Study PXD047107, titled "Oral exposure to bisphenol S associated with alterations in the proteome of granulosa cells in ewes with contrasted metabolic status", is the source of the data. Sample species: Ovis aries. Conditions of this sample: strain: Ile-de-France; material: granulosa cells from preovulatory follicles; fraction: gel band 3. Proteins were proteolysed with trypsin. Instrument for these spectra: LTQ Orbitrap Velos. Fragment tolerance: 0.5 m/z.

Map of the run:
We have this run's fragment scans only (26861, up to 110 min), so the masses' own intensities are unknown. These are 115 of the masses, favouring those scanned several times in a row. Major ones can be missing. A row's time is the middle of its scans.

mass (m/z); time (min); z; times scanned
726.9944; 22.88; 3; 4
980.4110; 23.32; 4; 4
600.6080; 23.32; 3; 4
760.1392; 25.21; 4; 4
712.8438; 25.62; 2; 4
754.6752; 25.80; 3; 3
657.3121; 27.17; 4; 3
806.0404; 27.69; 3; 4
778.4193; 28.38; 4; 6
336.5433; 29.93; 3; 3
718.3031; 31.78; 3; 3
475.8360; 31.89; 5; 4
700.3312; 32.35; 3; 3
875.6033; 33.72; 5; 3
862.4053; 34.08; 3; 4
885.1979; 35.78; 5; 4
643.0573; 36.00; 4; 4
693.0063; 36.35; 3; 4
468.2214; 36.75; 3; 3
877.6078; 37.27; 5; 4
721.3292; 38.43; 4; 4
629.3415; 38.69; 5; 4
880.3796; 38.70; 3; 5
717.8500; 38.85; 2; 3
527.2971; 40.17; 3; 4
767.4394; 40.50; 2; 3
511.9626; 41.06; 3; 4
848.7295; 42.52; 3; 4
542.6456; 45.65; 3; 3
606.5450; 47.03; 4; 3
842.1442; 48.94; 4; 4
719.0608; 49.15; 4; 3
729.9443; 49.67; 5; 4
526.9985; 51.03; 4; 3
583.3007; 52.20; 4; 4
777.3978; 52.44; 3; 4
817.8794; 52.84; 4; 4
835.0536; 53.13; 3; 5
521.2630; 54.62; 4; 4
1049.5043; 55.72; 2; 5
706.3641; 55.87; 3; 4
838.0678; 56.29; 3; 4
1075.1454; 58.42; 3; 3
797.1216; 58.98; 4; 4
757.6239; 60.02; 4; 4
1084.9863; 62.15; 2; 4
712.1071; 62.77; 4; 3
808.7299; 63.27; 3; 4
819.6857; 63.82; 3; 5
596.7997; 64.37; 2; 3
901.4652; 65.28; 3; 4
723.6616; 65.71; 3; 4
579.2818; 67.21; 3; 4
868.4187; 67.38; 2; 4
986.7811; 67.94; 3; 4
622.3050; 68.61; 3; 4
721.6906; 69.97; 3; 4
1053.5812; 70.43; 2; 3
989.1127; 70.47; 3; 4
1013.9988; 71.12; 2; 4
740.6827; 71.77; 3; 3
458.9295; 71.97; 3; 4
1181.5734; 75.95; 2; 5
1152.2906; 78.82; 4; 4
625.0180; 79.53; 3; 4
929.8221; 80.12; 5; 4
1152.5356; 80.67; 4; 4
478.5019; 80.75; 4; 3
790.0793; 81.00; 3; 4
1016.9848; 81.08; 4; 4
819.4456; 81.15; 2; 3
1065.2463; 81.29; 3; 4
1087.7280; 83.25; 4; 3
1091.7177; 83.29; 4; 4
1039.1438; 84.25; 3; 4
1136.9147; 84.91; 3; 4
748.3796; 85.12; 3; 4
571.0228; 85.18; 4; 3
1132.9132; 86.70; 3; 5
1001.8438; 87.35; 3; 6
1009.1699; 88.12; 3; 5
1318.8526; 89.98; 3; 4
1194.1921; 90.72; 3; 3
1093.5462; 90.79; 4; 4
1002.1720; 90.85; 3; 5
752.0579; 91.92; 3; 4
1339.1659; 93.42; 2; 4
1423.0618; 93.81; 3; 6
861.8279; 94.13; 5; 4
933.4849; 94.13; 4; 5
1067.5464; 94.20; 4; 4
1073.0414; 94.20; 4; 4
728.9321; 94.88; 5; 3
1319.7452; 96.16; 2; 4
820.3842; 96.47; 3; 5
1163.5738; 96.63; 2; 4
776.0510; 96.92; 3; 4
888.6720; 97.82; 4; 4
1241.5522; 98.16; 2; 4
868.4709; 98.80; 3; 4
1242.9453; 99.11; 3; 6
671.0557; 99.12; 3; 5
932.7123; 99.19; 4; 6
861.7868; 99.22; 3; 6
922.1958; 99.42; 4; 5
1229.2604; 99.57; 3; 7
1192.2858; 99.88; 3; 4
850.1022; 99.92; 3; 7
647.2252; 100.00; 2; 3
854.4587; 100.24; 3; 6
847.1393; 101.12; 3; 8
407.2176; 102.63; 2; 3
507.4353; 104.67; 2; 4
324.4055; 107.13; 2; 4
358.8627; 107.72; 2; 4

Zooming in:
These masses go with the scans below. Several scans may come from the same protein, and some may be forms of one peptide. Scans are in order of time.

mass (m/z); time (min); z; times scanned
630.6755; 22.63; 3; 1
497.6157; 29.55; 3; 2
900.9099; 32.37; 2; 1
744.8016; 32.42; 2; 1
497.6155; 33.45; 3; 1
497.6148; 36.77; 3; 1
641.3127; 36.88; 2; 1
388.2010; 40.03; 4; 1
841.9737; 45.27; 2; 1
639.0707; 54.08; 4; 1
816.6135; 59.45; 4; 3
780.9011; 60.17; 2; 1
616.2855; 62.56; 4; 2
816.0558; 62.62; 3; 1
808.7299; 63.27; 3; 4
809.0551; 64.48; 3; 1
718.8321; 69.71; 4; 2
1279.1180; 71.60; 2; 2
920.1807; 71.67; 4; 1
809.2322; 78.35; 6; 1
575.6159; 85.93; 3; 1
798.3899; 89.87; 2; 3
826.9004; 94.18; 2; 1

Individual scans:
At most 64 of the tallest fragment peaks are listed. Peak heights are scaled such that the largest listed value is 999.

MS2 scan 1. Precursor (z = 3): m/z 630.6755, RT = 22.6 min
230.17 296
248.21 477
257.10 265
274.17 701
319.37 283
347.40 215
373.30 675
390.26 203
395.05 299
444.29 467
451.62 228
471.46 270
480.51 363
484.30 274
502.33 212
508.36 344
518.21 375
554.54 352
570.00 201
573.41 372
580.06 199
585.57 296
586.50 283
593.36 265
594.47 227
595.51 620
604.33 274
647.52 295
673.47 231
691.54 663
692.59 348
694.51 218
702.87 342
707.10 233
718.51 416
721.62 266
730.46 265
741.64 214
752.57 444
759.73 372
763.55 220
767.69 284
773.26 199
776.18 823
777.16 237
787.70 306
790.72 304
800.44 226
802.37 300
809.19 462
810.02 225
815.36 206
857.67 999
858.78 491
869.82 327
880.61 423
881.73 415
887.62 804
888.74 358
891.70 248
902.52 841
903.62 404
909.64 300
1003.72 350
Identified fragments: none
Candidate: not identified

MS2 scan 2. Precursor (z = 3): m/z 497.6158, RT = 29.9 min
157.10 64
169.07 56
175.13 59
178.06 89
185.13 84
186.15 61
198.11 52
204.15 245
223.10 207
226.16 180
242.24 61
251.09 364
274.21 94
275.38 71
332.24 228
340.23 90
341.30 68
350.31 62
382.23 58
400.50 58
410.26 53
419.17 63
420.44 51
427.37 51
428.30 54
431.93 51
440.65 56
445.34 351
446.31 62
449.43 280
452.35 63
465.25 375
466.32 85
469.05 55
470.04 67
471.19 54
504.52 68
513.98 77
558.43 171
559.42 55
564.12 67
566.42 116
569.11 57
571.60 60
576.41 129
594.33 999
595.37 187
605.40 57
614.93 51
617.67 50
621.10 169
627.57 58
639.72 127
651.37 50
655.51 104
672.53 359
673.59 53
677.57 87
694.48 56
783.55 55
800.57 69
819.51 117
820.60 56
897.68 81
Identified fragments: 204.15 y1; 223.10 a2 or y3^2+; 251.09 b2; 332.24 y2; 350.31 b3; 410.26 b7^2+; 427.37 y3-18; 428.30 y3-17; 445.34 y3; 446.31 y3 iso1; 449.43 y7^2+; 465.25 b4; 466.32 b4 iso1; 513.98 y8^2+; 558.43 y4; 559.42 y4 iso1; 594.33 b5; 595.37 b5 iso1; 621.10 y10^2+; 655.51 y5-17; 672.53 y5; 673.59 y5 iso1; 677.57 y11^2+; 783.55 y6-17; 800.57 y6; 819.51 b7; 820.60 b7 iso1; 897.68 y7
Candidate: HLVDEPQNLIKK[+57.0215] [low]; alternatively HLVDEPQNLIK[+57.0215]K [very low]

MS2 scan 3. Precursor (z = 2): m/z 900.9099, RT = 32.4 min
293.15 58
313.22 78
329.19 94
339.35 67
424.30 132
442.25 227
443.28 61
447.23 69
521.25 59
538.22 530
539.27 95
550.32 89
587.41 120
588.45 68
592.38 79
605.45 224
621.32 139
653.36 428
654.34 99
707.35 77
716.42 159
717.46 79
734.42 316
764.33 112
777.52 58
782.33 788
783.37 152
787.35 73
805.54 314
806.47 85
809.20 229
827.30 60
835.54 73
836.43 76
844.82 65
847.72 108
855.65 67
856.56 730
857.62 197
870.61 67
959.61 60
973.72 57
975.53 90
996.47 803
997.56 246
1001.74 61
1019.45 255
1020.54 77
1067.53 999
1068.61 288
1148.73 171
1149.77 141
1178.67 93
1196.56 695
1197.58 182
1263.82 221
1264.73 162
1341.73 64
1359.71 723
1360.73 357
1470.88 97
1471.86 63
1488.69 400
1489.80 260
Identified fragments: 313.22 b3; 424.30 b4-18; 442.25 b4; 443.28 b4 iso1; 521.25 y4-17; 538.22 y4; 539.27 y4 iso1; 587.41 b5-18; 605.45 b5; 653.36 y5; 654.34 y5 iso1; 716.42 b6-18; 734.42 b6; 764.33 y6-18; 777.52 a7; 782.33 y6; 783.37 y6 iso1; 787.35 b7-18; 805.54 b7; 806.47 b7 iso1; 809.20 y13^2+; 835.54 y14-18^2+; 996.47 y8; 997.56 y8 iso1; 1001.74 b9-18; 1019.45 b9; 1020.54 b9 iso1; 1067.53 y9; 1068.61 y9 iso1; 1148.73 b10; 1149.77 b10 iso1; 1178.67 y10-18; 1196.56 y10; 1197.58 y10 iso1; 1263.82 b11; 1264.73 b11 iso1; 1341.73 y11-18; 1359.71 y11; 1360.73 y11 iso1; 1488.69 y12; 1489.80 y12 iso1
Candidate: LAKEYEATLEDC[+57.0215]C[+57.0215]AK [very high]

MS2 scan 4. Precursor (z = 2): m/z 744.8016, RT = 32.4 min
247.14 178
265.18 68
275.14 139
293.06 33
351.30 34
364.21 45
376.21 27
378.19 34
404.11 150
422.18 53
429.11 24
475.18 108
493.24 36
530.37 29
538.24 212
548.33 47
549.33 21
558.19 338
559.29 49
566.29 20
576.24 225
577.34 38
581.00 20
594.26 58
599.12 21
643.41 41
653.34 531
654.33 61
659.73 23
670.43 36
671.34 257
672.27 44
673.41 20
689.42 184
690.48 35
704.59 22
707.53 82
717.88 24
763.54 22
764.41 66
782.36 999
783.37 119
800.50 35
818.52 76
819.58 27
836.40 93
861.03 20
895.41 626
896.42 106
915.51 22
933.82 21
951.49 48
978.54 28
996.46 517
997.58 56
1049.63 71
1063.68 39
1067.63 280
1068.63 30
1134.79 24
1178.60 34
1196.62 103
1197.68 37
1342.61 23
Compared with scan 3, the neutral mass is about 312.22 Da lighter. Shared peaks include that scan's y4, y5, y6, y8, y9 and y10. Shifted by that mass: scan 3's b5 to 293.06 (b2 here), b6 to 422.18 (b3 here), b7 to 493.24 (b4 here), b9 to 707.53 (b6 here), b10 to 836.40 (b7 here).
Identified fragments: 265.18 a2; 275.14 b2-18; 293.06 b2; 378.19 y3; 404.11 b3-18; 422.18 b3; 475.18 b4-18; 493.24 b4; 538.24 y4; 566.29 a5; 576.24 b5-18; 577.34 b5-18 iso1; 594.26 b5; 653.34 y5; 654.33 y5 iso1; 671.34 y11-18^2+; 689.42 b6-18; 690.48 b6-18 iso1; 707.53 b6; 764.41 y6-18; 782.36 y6; 783.37 y6 iso1; 818.52 b7-18; 819.58 b7-18 iso1; 836.40 b7; 895.41 y7; 896.42 y7 iso1; 951.49 b8; 978.54 y8-18; 996.46 y8; 997.58 y8 iso1; 1067.63 y9; 1068.63 y9 iso1; 1178.60 y10-18; 1196.62 y10; 1197.68 y10 iso1
Candidate: EYEATLEDC[+57.0215]C[+57.0215]AK [very high]

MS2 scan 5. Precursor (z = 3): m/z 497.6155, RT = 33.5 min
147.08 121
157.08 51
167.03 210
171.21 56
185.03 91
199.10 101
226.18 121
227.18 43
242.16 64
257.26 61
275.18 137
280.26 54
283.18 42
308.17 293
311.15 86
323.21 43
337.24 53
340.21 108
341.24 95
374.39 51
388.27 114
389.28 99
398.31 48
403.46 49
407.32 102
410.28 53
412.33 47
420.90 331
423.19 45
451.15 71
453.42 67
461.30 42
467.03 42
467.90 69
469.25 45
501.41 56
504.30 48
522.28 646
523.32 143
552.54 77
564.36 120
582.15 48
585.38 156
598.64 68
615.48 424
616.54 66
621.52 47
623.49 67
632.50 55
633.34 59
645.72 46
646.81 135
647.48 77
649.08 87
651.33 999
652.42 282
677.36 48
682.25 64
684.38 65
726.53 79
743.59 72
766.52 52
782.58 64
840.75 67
Identified fragments: 147.08 y1; 167.03 a1; 275.18 y2; 280.26 a2; 308.17 b2; 388.27 y3; 407.32 b3; 420.90 y7^2+; 501.41 y4; 504.30 b4-18; 522.28 b4; 523.32 b4 iso1; 615.48 y5; 616.54 y5 iso1; 633.34 b5-18; 649.08 y11^2+; 651.33 b5; 652.42 b5 iso1; 743.59 y6
Candidate: [+57.0215]-HLVDEPQNLIKK [low]; alternatively H[+57.0215]LVDEPQNLIKK [very low]

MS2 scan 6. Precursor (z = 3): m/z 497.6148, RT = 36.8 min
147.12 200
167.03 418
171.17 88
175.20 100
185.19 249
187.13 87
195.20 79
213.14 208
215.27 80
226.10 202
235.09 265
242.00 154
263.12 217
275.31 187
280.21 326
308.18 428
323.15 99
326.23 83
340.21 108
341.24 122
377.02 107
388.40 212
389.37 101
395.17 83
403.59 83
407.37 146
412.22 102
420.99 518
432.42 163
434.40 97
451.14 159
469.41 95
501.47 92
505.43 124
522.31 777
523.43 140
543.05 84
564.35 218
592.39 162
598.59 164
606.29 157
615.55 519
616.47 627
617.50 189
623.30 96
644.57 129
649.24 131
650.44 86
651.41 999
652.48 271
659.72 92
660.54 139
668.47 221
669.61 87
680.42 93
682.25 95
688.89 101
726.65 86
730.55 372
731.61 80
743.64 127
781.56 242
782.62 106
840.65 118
Identified fragments: 147.12 y1; 195.20 b1; 275.31 y2; 280.21 a2; 308.18 b2; 326.23 b5^2+; 388.40 y3; 407.37 b3; 420.99 y7^2+; 501.47 y4; 522.31 b4; 523.43 b4 iso1; 543.05 y9^2+; 592.39 y10^2+; 615.55 y5; 649.24 y11^2+; 651.41 b5; 652.48 b5 iso1; 743.64 y6; 840.65 y7
Candidate: [+57.0215]-HLVDEPQNLIKK [low]; alternatively H[+57.0215]LVDEPQNLIKK [low]

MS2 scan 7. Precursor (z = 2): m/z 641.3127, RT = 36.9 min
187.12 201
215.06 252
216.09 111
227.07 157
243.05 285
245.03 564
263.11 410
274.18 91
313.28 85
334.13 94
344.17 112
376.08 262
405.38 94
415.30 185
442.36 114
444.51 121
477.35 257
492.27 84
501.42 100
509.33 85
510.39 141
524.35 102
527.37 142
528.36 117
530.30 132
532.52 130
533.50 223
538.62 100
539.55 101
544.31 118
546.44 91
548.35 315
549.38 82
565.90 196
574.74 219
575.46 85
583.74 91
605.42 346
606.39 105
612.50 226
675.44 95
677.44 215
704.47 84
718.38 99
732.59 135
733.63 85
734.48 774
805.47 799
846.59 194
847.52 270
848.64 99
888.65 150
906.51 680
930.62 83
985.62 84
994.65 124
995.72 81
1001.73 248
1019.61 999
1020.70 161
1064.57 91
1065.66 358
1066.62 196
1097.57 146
Relative to scan 3, this peptide measures about 519.19 Da lighter. Recurring here: scan 3's b3, b4, b5, b6, b7 and b9. Moved by the same mass: scan 3's y6 to 263.11 (y2 here), y8 to 477.35 (y4 here), y9 to 548.35 (y5 here), y10 to 677.44 (y6 here).
Identified fragments: 263.11 y2; 313.28 b3; 442.36 b4; 477.35 y4; 530.30 y5-18; 548.35 y5; 549.38 y5 iso1; 605.42 b5; 606.39 b5 iso1; 677.44 y6; 734.48 b6; 805.47 b7; 906.51 b8; 1019.61 b9; 1020.70 b9 iso1; 1097.57 y9
Candidate: LAKEYEATLED [very high]

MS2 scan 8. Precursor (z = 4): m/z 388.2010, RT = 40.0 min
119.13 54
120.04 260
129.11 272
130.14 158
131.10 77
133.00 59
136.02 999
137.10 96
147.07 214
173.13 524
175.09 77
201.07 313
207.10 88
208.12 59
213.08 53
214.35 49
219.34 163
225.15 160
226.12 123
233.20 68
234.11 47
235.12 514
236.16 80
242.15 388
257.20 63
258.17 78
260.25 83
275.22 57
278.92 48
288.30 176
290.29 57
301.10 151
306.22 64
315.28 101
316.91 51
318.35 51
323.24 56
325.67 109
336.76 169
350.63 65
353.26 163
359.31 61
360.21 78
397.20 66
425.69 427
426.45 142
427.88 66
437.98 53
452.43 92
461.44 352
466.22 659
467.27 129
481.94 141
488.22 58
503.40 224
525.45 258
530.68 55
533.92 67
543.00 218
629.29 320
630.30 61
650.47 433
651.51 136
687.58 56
Identified fragments: 120.04 imm(F); 129.11 y1-18; 136.02 imm(Y); 147.07 y1; 207.10 a2; 235.12 b2; 242.15 y2-18; 260.25 y2; 306.22 b3; 315.28 b5^2+; 350.63 b6^2+; 425.69 y7^2+; 452.43 y8-18^2+; 461.44 y8^2+; 466.22 b4; 467.27 b4 iso1; 503.40 y4; 543.00 y9^2+; 629.29 b5; 630.30 b5 iso1; 650.47 y5; 651.51 y5 iso1
Candidate: PHAC[+57.0215]YATVFDKLK [very high]

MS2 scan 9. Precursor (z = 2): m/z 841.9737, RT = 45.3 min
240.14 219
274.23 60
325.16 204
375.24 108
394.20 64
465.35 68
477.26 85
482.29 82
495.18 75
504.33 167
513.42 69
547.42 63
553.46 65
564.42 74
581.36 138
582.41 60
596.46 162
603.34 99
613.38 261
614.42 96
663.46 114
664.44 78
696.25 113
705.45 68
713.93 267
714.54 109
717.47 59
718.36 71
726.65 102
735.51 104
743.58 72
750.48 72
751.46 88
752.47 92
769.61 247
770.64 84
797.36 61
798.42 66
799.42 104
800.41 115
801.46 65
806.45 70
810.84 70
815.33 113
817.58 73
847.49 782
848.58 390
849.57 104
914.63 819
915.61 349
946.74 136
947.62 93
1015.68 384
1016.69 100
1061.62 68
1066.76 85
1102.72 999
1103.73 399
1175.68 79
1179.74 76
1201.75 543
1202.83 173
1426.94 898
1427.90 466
Identified fragments: 240.14 b2-17; 375.24 y3; 465.35 b4-17; 482.29 b4; 504.33 y4; 553.46 a5; 564.42 b5-17; 581.36 b5; 582.41 b5 iso1; 603.34 y5; 713.93 y13^2+; 751.46 b7-18; 752.47 b7-17; 769.61 b7; 770.64 b7 iso1; 817.58 y7; 914.63 y8; 915.61 y8 iso1; 1015.68 y9; 1016.69 y9 iso1; 1102.72 y10; 1103.73 y10 iso1; 1179.74 b11; 1201.75 y11; 1202.83 y11 iso1; 1426.94 y13; 1427.90 y13 iso1
Candidate: [+57.0215]-KAPQVSTPTLVEISR [low]; alternatively K[+57.0215]APQVSTPTLVEISR [very low]

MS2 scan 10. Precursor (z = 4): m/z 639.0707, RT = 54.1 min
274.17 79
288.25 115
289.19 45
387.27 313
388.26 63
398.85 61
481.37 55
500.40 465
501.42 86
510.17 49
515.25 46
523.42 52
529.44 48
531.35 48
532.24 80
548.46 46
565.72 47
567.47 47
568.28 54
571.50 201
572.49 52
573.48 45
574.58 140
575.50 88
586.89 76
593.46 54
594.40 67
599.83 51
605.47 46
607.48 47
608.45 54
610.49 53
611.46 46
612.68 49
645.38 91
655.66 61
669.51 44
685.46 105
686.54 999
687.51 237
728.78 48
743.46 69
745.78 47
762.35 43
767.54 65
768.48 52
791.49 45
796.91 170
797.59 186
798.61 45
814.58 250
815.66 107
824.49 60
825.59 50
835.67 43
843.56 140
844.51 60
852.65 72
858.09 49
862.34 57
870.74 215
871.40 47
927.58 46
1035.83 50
Identified fragments: 274.17 y2; 387.27 y3; 388.26 y3 iso1; 500.40 y4; 501.42 y4 iso1; 515.25 b4-17; 532.24 b4; 571.50 y5; 572.49 y5 iso1; 645.38 b5; 685.46 b17^3+; 686.54 y6; 687.51 y6 iso1; 796.91 b13^2+; 814.58 y7; 815.66 y7 iso1; 870.74 b14^2+
Candidate: KNC[+57.0215]ELFEKHGEYGFQN[+0.9840]ALIVR [moderate]; alternatively KNC[+57.0215]ELFEKHGEYGFQ[+0.9840]NALIVR [very low]

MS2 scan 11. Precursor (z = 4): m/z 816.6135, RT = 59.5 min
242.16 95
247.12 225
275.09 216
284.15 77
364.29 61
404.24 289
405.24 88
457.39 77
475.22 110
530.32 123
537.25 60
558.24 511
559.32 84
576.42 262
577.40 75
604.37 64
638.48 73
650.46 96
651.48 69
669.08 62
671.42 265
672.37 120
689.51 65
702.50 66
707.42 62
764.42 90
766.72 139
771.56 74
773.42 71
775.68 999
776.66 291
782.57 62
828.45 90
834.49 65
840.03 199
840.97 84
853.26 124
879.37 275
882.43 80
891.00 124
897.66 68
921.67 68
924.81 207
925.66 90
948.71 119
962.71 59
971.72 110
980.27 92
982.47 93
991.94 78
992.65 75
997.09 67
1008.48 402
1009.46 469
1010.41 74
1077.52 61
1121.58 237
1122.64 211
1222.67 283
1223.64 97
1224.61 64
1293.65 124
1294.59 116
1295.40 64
Identified fragments: 242.16 y2-18; 247.12 b4^2+; 275.09 b2-18; 404.24 b3-18; 405.24 b3-18 iso1; 475.22 b4-18; 650.46 y5; 707.42 b6; 775.68 y13^2+; 853.26 y21^3+; 891.00 y22^3+; 921.67 y8; 924.81 y23^3+; 997.09 y17^2+
Candidate: EYEATLEDC[+57.0215]C[+57.0215]AKEDPHAC[+57.0215]YATVFDKLK [high]

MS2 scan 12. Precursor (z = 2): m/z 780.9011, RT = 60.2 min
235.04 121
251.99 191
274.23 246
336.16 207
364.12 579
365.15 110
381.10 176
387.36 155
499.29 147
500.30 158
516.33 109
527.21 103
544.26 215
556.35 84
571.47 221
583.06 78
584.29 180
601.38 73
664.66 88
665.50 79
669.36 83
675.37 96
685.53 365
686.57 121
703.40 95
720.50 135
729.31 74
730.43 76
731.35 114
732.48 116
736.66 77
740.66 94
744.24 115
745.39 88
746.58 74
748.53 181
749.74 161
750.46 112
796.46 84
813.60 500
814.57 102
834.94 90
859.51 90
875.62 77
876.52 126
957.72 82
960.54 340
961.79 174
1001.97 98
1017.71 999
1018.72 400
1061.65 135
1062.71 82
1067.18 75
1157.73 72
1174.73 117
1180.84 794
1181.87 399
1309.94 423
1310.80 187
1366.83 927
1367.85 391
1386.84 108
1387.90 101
Identified fragments: 274.23 y2; 381.10 b3; 387.36 y3; 500.30 y4; 516.33 a4; 544.26 b4; 571.47 y5; 601.38 b5; 685.53 y6; 686.57 y6 iso1; 730.43 b6-18; 748.53 b6; 813.60 y7; 814.57 y7 iso1; 859.51 b7-17; 876.52 b7; 960.54 y8; 1017.71 y9; 1018.72 y9 iso1; 1061.65 b9; 1062.71 b9 iso1; 1157.73 b10-17; 1174.73 b10; 1180.84 y10; 1181.87 y10 iso1; 1309.94 y11; 1310.80 y11 iso1; 1366.83 y12; 1367.85 y12 iso1; 1386.84 b12; 1387.90 b12 iso1
Candidate: [+57.0215]-HGEYGFQNALIVR [moderate]; alternatively H[+57.0215]GEYGFQNALIVR [very low]

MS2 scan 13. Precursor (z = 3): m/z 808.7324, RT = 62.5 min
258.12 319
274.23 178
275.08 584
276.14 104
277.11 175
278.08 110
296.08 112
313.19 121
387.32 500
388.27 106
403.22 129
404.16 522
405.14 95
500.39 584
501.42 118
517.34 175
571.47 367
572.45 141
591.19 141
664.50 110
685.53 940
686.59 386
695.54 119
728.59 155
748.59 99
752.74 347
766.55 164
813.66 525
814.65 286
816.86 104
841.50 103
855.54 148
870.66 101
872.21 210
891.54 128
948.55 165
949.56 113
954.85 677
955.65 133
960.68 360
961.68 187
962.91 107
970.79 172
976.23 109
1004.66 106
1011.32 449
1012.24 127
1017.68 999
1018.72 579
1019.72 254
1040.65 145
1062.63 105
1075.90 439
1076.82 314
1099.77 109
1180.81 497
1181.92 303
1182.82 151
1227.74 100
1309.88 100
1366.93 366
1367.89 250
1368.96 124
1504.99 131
Identified fragments: 258.12 b2-17; 274.23 y2; 275.08 b2; 387.32 y3; 388.27 y3 iso1; 404.16 b3; 405.14 b3 iso1; 500.39 y4; 501.42 y4 iso1; 517.34 b4; 571.47 y5; 572.45 y5 iso1; 591.19 y10^2+; 664.50 b5; 685.53 y6; 686.59 y6 iso1; 695.54 b11-18^2+; 752.74 y13^2+; 813.66 y7; 814.65 y7 iso1; 816.86 y14^2+; 870.66 b14^2+; 872.21 y15-18^2+; 954.85 y16^2+; 960.68 y8; 961.68 y8 iso1; 1011.32 y17^2+; 1017.68 y9; 1018.72 y9 iso1; 1040.65 b8-18; 1075.90 y18^2+ or b18^2+; 1180.81 y10; 1181.92 y10 iso1; 1309.88 y11; 1366.93 y12; 1367.89 y12 iso1
Candidate: NC[+57.0215]ELFEKHGEYGFQNALIVR [very high]

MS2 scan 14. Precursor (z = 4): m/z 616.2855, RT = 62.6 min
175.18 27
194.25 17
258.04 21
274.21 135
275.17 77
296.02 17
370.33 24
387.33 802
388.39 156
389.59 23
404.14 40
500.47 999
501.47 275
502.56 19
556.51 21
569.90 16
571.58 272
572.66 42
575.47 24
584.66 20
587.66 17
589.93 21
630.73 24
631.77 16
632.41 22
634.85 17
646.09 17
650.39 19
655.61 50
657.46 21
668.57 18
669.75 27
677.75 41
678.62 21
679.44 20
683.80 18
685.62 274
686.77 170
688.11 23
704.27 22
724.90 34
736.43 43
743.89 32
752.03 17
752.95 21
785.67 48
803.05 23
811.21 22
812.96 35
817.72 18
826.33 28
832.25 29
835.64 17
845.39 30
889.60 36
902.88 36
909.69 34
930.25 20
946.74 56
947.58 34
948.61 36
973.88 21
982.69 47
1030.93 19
Against scan 13, the neutral mass is about 37.94 Da heavier. Shared peaks include that scan's b3, y2, y3, y4, y5 and y6. Shifted by that mass, divided by the ion's charge: scan 13's b14^2+ to 889.60.
Identified fragments: 175.18 y1; 274.21 y2; 370.33 y3-17; 387.33 y3; 388.39 y3 iso1; 404.14 b3; 500.47 y4; 501.47 y4 iso1; 571.58 y5; 572.66 y5 iso1; 655.61 y11^2+; 685.62 y6; 889.60 b14^2+
Candidate: NC[+57.0215]ELFEKHGEYGFQNALIVR and a calcium ion in place of two protons (+37.947 Da), position not fixed by the fragments [high]

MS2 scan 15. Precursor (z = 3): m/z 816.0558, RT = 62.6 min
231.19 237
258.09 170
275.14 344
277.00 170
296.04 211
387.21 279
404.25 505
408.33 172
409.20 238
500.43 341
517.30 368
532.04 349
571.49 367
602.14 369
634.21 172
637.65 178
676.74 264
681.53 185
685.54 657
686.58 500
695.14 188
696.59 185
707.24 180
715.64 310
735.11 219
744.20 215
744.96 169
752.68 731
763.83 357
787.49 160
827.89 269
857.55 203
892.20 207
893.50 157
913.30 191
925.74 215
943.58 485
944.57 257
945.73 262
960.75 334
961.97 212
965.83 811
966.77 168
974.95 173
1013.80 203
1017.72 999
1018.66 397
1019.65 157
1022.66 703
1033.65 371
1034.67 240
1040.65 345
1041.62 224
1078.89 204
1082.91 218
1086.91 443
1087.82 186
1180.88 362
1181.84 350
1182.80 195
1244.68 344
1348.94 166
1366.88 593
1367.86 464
Against scan 13, the neutral mass is about 21.97 Da heavier. Shared peaks include scan 13's y4, y5, y6, y8, y9, y10, y12 and y13^2+. Shifted by that mass, divided by the ion's charge: that scan's y16^2+ to 965.83.
Identified fragments: 258.09 b2-17; 275.14 b2; 387.21 b3-17; 404.25 b3; 408.33 b6^2+; 500.43 y4; 517.30 b4; 571.49 y5; 634.21 b10^2+; 685.54 y6; 715.64 b11^2+; 735.11 b12-18^2+; 744.20 b12^2+ or y13-17^2+; 752.68 y13^2+; 892.20 y15^2+; 943.58 b7; 944.57 b7 iso1; 960.75 y8; 965.83 y16^2+; 1017.72 y9; 1018.66 y9 iso1; 1086.91 y18^2+; 1180.88 y10; 1366.88 y12; 1367.86 y12 iso1
Candidate: NC[+57.0215]ELFEKHGEYGFQNALIVR with a sodium ion in place of a proton (+21.982 Da) (unlocalised) [high]

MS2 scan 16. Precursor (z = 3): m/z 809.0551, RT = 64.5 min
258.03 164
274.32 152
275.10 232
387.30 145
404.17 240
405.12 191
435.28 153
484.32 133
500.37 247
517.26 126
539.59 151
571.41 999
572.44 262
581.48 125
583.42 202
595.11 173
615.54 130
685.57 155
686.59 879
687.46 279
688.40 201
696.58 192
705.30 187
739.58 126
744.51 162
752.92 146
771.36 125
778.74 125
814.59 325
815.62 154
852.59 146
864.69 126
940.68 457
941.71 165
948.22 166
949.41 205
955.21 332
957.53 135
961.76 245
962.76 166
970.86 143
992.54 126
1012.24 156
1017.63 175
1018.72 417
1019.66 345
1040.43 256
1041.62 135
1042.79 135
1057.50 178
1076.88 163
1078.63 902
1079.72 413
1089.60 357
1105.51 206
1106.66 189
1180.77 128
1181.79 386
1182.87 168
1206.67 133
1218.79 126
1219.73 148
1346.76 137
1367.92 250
Against scan 13, the neutral mass is about 0.97 Da heavier. Recurring here: scan 13's b2, b3, b4, y2, y3, y5, y13^2+ and y16^2+.
Identified fragments: 274.32 y2; 275.10 b2; 387.30 y3; 404.17 b3; 500.37 y4 or b4-17; 517.26 b4; 571.41 y5; 572.44 y5 iso1; 686.59 y6; 687.46 y6 iso1; 752.92 y13^2+; 771.36 y19^3+; 814.59 y7; 815.62 y7 iso1; 955.21 y16^2+; 961.76 y8; 962.76 y8 iso1; 1018.72 y9; 1019.66 y9 iso1; 1181.79 y10; 1182.87 y10 iso1; 1367.92 y12
Candidate: NC[+57.0215]ELFEKHGEYGFQN[+0.9840]ALIVR [high]; alternatively NC[+57.0215]ELFEKHGEYGFQ[+0.9840]NALIVR [very low]

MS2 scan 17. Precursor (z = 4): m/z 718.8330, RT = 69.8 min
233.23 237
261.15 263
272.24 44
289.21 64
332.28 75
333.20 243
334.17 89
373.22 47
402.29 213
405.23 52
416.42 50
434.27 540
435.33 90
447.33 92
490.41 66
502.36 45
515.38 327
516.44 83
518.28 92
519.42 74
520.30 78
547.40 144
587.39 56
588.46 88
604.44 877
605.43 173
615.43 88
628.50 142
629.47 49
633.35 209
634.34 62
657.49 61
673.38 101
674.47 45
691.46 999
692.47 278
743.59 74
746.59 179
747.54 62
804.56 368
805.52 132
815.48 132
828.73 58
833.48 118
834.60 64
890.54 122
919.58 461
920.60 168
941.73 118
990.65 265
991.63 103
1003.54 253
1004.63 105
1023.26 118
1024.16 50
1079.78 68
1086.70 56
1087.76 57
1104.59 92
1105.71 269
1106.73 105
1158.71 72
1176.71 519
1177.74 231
Identified fragments: 272.24 y2-17; 289.21 y2; 402.29 y3; 502.36 b4-18; 515.38 y4; 516.44 y4 iso1; 520.30 b4; 628.50 y5; 629.47 y5 iso1; 633.35 b10^2+; 804.56 y13^2+; 815.48 b7-18; 828.73 y7; 833.48 b7; 834.60 b7 iso1; 941.73 b15^2+; 1023.26 b16^2+; 1079.78 b17^2+; 1176.71 y19^2+
Candidate: C[+57.0215]C[+57.0215]AKPESERM[+15.9949]PC[+71.0371]TEDYLSLILNR [moderate]

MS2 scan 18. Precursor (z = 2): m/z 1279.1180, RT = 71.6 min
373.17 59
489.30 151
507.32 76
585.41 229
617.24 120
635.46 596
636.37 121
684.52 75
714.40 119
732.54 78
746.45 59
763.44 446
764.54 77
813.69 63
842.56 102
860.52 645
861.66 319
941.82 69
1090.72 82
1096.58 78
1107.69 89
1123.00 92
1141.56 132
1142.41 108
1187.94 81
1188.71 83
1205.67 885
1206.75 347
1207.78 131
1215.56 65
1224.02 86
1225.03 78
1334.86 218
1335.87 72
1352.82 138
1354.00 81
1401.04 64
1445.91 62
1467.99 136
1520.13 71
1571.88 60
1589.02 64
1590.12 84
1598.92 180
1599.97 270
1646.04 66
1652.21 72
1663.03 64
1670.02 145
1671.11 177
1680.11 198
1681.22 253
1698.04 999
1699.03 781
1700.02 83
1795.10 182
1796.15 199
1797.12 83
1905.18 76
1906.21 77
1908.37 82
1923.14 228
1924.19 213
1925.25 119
Identified fragments: 373.17 y3-18; 635.46 y5; 636.37 y5 iso1; 763.44 b6 or y6; 842.56 y7-18; 860.52 y7; 861.66 y7 iso1; 941.82 y8-18; 1090.72 b9; 1123.00 y9; 1188.71 b10-17; 1205.67 b10; 1206.75 b10 iso1; 1224.02 y10; 1225.03 y10 iso1; 1334.86 b11; 1352.82 y11; 1354.00 y11 iso1; 1467.99 y12; 1598.92 b13; 1670.02 a14; 1680.11 b14-18; 1698.04 b14; 1699.03 b14 iso1; 1795.10 y15 or b15; 1905.18 b16-18; 1923.14 b16; 1924.19 b16 iso1
Candidate: RPC[+57.0215]FSDLTLDETYVPKPFDEK [very high]

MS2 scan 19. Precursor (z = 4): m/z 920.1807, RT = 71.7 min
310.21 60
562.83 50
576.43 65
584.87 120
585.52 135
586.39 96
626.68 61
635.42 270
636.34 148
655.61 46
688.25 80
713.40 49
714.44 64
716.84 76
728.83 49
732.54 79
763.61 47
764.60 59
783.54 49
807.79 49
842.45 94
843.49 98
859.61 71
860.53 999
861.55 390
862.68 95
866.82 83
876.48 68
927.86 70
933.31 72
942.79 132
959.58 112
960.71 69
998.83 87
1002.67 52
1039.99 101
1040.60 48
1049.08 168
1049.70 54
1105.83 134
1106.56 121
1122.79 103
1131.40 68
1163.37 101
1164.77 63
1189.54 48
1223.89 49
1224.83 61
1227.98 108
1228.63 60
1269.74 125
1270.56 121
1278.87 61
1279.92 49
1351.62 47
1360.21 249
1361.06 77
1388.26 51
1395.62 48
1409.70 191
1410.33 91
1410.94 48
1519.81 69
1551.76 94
Against scan 18, this peptide measures about 1120.47 Da heavier. Recurring here: that scan's y5, y7, y9 and y10.
Identified fragments: 635.42 y5; 636.34 y5 iso1; 688.25 b11^2+; 763.61 y6; 842.45 y7-18; 843.49 y7-17; 860.53 y7; 861.55 y7 iso1; 942.79 b15^2+; 959.58 y8; 960.71 y8 iso1; 998.83 b16^2+ or y17^2+; 1040.60 b17-18^2+; 1049.70 b17^2+; 1105.83 b18^2+ or y9-17; 1122.79 y9; 1163.37 b19^2+; 1223.89 y10; 1227.98 b20^2+; 1269.74 b21-18^2+; 1278.87 b21^2+; 1360.21 b22^2+; 1409.70 b23^2+
Candidate: C[+57.0215]C[+57.0215]TESLVN[+0.9840]RRPC[+57.0215]FSDLTLDETYVPKPFDEK [moderate]

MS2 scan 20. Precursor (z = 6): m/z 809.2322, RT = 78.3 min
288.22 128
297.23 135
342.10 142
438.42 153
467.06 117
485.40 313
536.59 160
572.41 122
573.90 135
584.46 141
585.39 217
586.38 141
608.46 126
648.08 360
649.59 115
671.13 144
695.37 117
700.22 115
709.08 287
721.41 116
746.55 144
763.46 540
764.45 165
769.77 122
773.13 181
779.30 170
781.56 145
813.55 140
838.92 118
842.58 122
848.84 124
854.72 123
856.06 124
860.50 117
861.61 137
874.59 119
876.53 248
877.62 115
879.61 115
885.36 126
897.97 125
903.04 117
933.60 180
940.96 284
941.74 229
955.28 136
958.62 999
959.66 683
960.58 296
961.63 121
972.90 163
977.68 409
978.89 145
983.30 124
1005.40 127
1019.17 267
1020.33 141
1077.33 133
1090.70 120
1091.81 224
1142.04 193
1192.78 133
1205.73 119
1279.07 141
Identified fragments: 536.59 y9^2+; 746.55 y6; 763.46 b6; 764.45 b6 iso1; 861.61 y7; 876.53 b7; 877.62 b7 iso1; 958.62 y8; 959.66 y8 iso1; 977.68 b8; 1090.70 b9; 1205.73 b10
Candidate: RPC[+57.0215]FSDLTLDETYVPKPFDEKFFTFHADIC[+57.0215]TLPDTEKQIK as its M+1 isotope [high]

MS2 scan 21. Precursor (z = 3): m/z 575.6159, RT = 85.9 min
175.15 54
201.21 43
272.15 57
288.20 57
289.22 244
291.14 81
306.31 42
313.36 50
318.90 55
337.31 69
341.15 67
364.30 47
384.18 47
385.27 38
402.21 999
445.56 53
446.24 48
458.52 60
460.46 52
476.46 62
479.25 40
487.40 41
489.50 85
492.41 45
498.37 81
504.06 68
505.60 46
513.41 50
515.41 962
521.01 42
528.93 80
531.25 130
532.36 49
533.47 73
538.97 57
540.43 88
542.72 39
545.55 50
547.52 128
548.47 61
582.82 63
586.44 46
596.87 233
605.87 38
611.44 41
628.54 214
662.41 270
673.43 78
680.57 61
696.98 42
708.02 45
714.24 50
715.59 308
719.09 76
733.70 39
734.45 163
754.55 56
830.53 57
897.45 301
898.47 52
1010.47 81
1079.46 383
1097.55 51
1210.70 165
Identified fragments: 175.15 y1; 201.21 a2; 289.22 y2; 402.21 y3; 498.37 y4-17; 515.41 y4; 540.43 b9-18^2+; 596.87 b10-18^2+; 605.87 b10^2+; 628.54 y5; 662.41 b11^2+; 715.59 y6; 719.09 b12^2+; 734.45 b6; 897.45 b7; 898.47 b7 iso1; 1010.47 b8; 1079.46 b9-18; 1097.55 b9; 1210.70 b10
Candidate: MPC[+57.0215]TEDYLSLILNR [very high]

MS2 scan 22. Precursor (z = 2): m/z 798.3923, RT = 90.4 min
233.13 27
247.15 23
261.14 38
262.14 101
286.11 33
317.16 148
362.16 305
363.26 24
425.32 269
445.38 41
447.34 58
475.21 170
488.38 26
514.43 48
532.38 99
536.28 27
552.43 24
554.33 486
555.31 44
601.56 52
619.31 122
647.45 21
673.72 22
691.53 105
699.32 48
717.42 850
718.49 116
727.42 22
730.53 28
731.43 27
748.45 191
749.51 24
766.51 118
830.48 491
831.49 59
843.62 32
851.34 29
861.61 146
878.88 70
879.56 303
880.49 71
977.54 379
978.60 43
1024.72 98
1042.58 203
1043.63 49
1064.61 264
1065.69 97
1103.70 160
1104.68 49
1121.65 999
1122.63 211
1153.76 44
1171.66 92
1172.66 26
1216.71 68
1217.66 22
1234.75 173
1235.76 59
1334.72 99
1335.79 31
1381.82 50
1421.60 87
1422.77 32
Identified fragments: 262.14 y2; 362.16 b3; 363.26 b3 iso1; 425.32 y3; 447.34 a4; 475.21 b4; 514.43 b5-18; 532.38 b5; 536.28 y4-18; 554.33 y4; 555.31 y4 iso1; 619.31 b6; 691.53 y11^2+; 699.32 y5-18; 717.42 y5; 718.49 y5 iso1; 748.45 b7-18; 749.51 b7-18 iso1; 766.51 b7; 830.48 y6; 831.49 y6 iso1; 861.61 b8-18; 879.56 b8; 880.49 b8 iso1; 977.54 y7; 978.60 y7 iso1; 1024.72 b9-18; 1042.58 b9; 1043.63 b9 iso1; 1064.61 y8; 1065.69 y8 iso1; 1103.70 y9-18; 1121.65 y9; 1122.63 y9 iso1; 1153.76 b10-18; 1171.66 b10; 1172.66 b10 iso1; 1216.71 y10-18; 1234.75 y10; 1235.76 y10 iso1; 1334.72 b11; 1335.79 b11 iso1; 1381.82 y11; 1421.60 b12; 1422.77 b12 iso1
Candidate: DVFLGSFLYEYSR [very high]

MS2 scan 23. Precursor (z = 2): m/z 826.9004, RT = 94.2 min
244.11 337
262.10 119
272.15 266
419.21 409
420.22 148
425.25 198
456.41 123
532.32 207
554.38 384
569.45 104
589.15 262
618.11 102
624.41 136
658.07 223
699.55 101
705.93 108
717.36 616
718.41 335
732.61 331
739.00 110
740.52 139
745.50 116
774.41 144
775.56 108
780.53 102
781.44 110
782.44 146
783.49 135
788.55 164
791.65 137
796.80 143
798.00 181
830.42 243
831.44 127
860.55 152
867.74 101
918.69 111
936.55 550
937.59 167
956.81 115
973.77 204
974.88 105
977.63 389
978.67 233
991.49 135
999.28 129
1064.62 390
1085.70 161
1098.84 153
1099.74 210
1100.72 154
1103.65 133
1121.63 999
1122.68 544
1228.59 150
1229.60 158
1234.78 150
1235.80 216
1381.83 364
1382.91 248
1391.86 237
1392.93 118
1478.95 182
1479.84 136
Compared with scan 22, the neutral mass is about 57.02 Da heavier. Shared peaks include scan 22's y4, y5, y6, y7, y8, y9, y10 and y11. Shifted by that mass: that scan's b3 to 419.21, b4 to 532.32, b5 to 589.15, b8 to 936.55, b9 to 1099.74.
Identified fragments: 244.11 a2; 262.10 y2; 272.15 b2; 419.21 b3; 420.22 b3 iso1; 425.25 y3; 532.32 b4; 554.38 y4; 589.15 b5; 618.11 y10^2+; 717.36 y5; 718.41 y5 iso1; 830.42 y6; 831.44 y6 iso1; 918.69 b8-18; 936.55 b8; 937.59 b8 iso1; 977.63 y7; 978.67 y7 iso1; 1064.62 y8; 1099.74 b9; 1100.72 b9 iso1; 1103.65 y9-18; 1121.63 y9; 1122.68 y9 iso1; 1228.59 b10; 1234.78 y10; 1381.83 y11; 1382.91 y11 iso1; 1391.86 b11; 1392.93 b11 iso1; 1478.95 b12; 1479.84 b12 iso1
Candidate: [+57.0215]-DVFLGSFLYEYSR [high]

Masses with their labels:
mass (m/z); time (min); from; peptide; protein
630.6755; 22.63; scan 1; unlabelled; -
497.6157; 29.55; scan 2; HLVDEPQNLIKK[+57.0215] (only a guess); ALB, if the peptide is right
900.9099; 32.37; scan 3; LAKEYEATLEDC[+57.0215]C[+57.0215]AK; ALB
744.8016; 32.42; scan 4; EYEATLEDC[+57.0215]C[+57.0215]AK; ALB
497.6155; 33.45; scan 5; [+57.0215]-HLVDEPQNLIKK (only a guess); ALB, if the peptide is right
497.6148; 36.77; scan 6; [+57.0215]-HLVDEPQNLIKK (site uncertain); ALB
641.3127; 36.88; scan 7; LAKEYEATLED; ALB
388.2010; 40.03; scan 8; PHAC[+57.0215]YATVFDKLK; ALB
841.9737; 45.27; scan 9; [+57.0215]-KAPQVSTPTLVEISR (only a guess); ALB, if the peptide is right
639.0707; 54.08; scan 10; KNC[+57.0215]ELFEKHGEYGFQN[+0.9840]ALIVR (site uncertain); ALB
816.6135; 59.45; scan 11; EYEATLEDC[+57.0215]C[+57.0215]AKEDPHAC[+57.0215]YATVFDKLK; ALB
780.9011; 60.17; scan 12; [+57.0215]-HGEYGFQNALIVR (site uncertain); ALB
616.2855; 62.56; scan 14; NC[+57.0215]ELFEKHGEYGFQNALIVR with a calcium ion in place of two protons (+37.947 Da); the site is not settled; ALB
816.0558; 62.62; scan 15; NC[+57.0215]ELFEKHGEYGFQNALIVR + a sodium ion in place of a proton (+21.982 Da) (site open); ALB
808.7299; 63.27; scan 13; NC[+57.0215]ELFEKHGEYGFQNALIVR; ALB
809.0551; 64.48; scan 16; NC[+57.0215]ELFEKHGEYGFQN[+0.9840]ALIVR (site uncertain); ALB
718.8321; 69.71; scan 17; C[+57.0215]C[+57.0215]AKPESERM[+15.9949]PC[+71.0371]TEDYLSLILNR (uncertain); ALB, if the peptide is right
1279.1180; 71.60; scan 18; RPC[+57.0215]FSDLTLDETYVPKPFDEK; ALB
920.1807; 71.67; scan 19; C[+57.0215]C[+57.0215]TESLVN[+0.9840]RRPC[+57.0215]FSDLTLDETYVPKPFDEK (uncertain); ALB, if the peptide is right
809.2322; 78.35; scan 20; RPC[+57.0215]FSDLTLDETYVPKPFDEKFFTFHADIC[+57.0215]TLPDTEKQIK as its M+1 isotope; ALB
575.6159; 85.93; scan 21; MPC[+57.0215]TEDYLSLILNR; ALB
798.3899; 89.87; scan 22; DVFLGSFLYEYSR; ALB
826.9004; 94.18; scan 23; [+57.0215]-DVFLGSFLYEYSR; ALB

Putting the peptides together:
- Scans 3, 4, 6, 7, 8, 10, 11, 12, 13, 14, 15, 16, 18, 20, 21, 22 and 23: 13 peptides of Albumin (ALB, P14639). These scans cover residues 347-359, 372-433, 469-482 and 508-547 of its 607 residues. Scans 2, 5, 9, 17 and 19 may belong here too.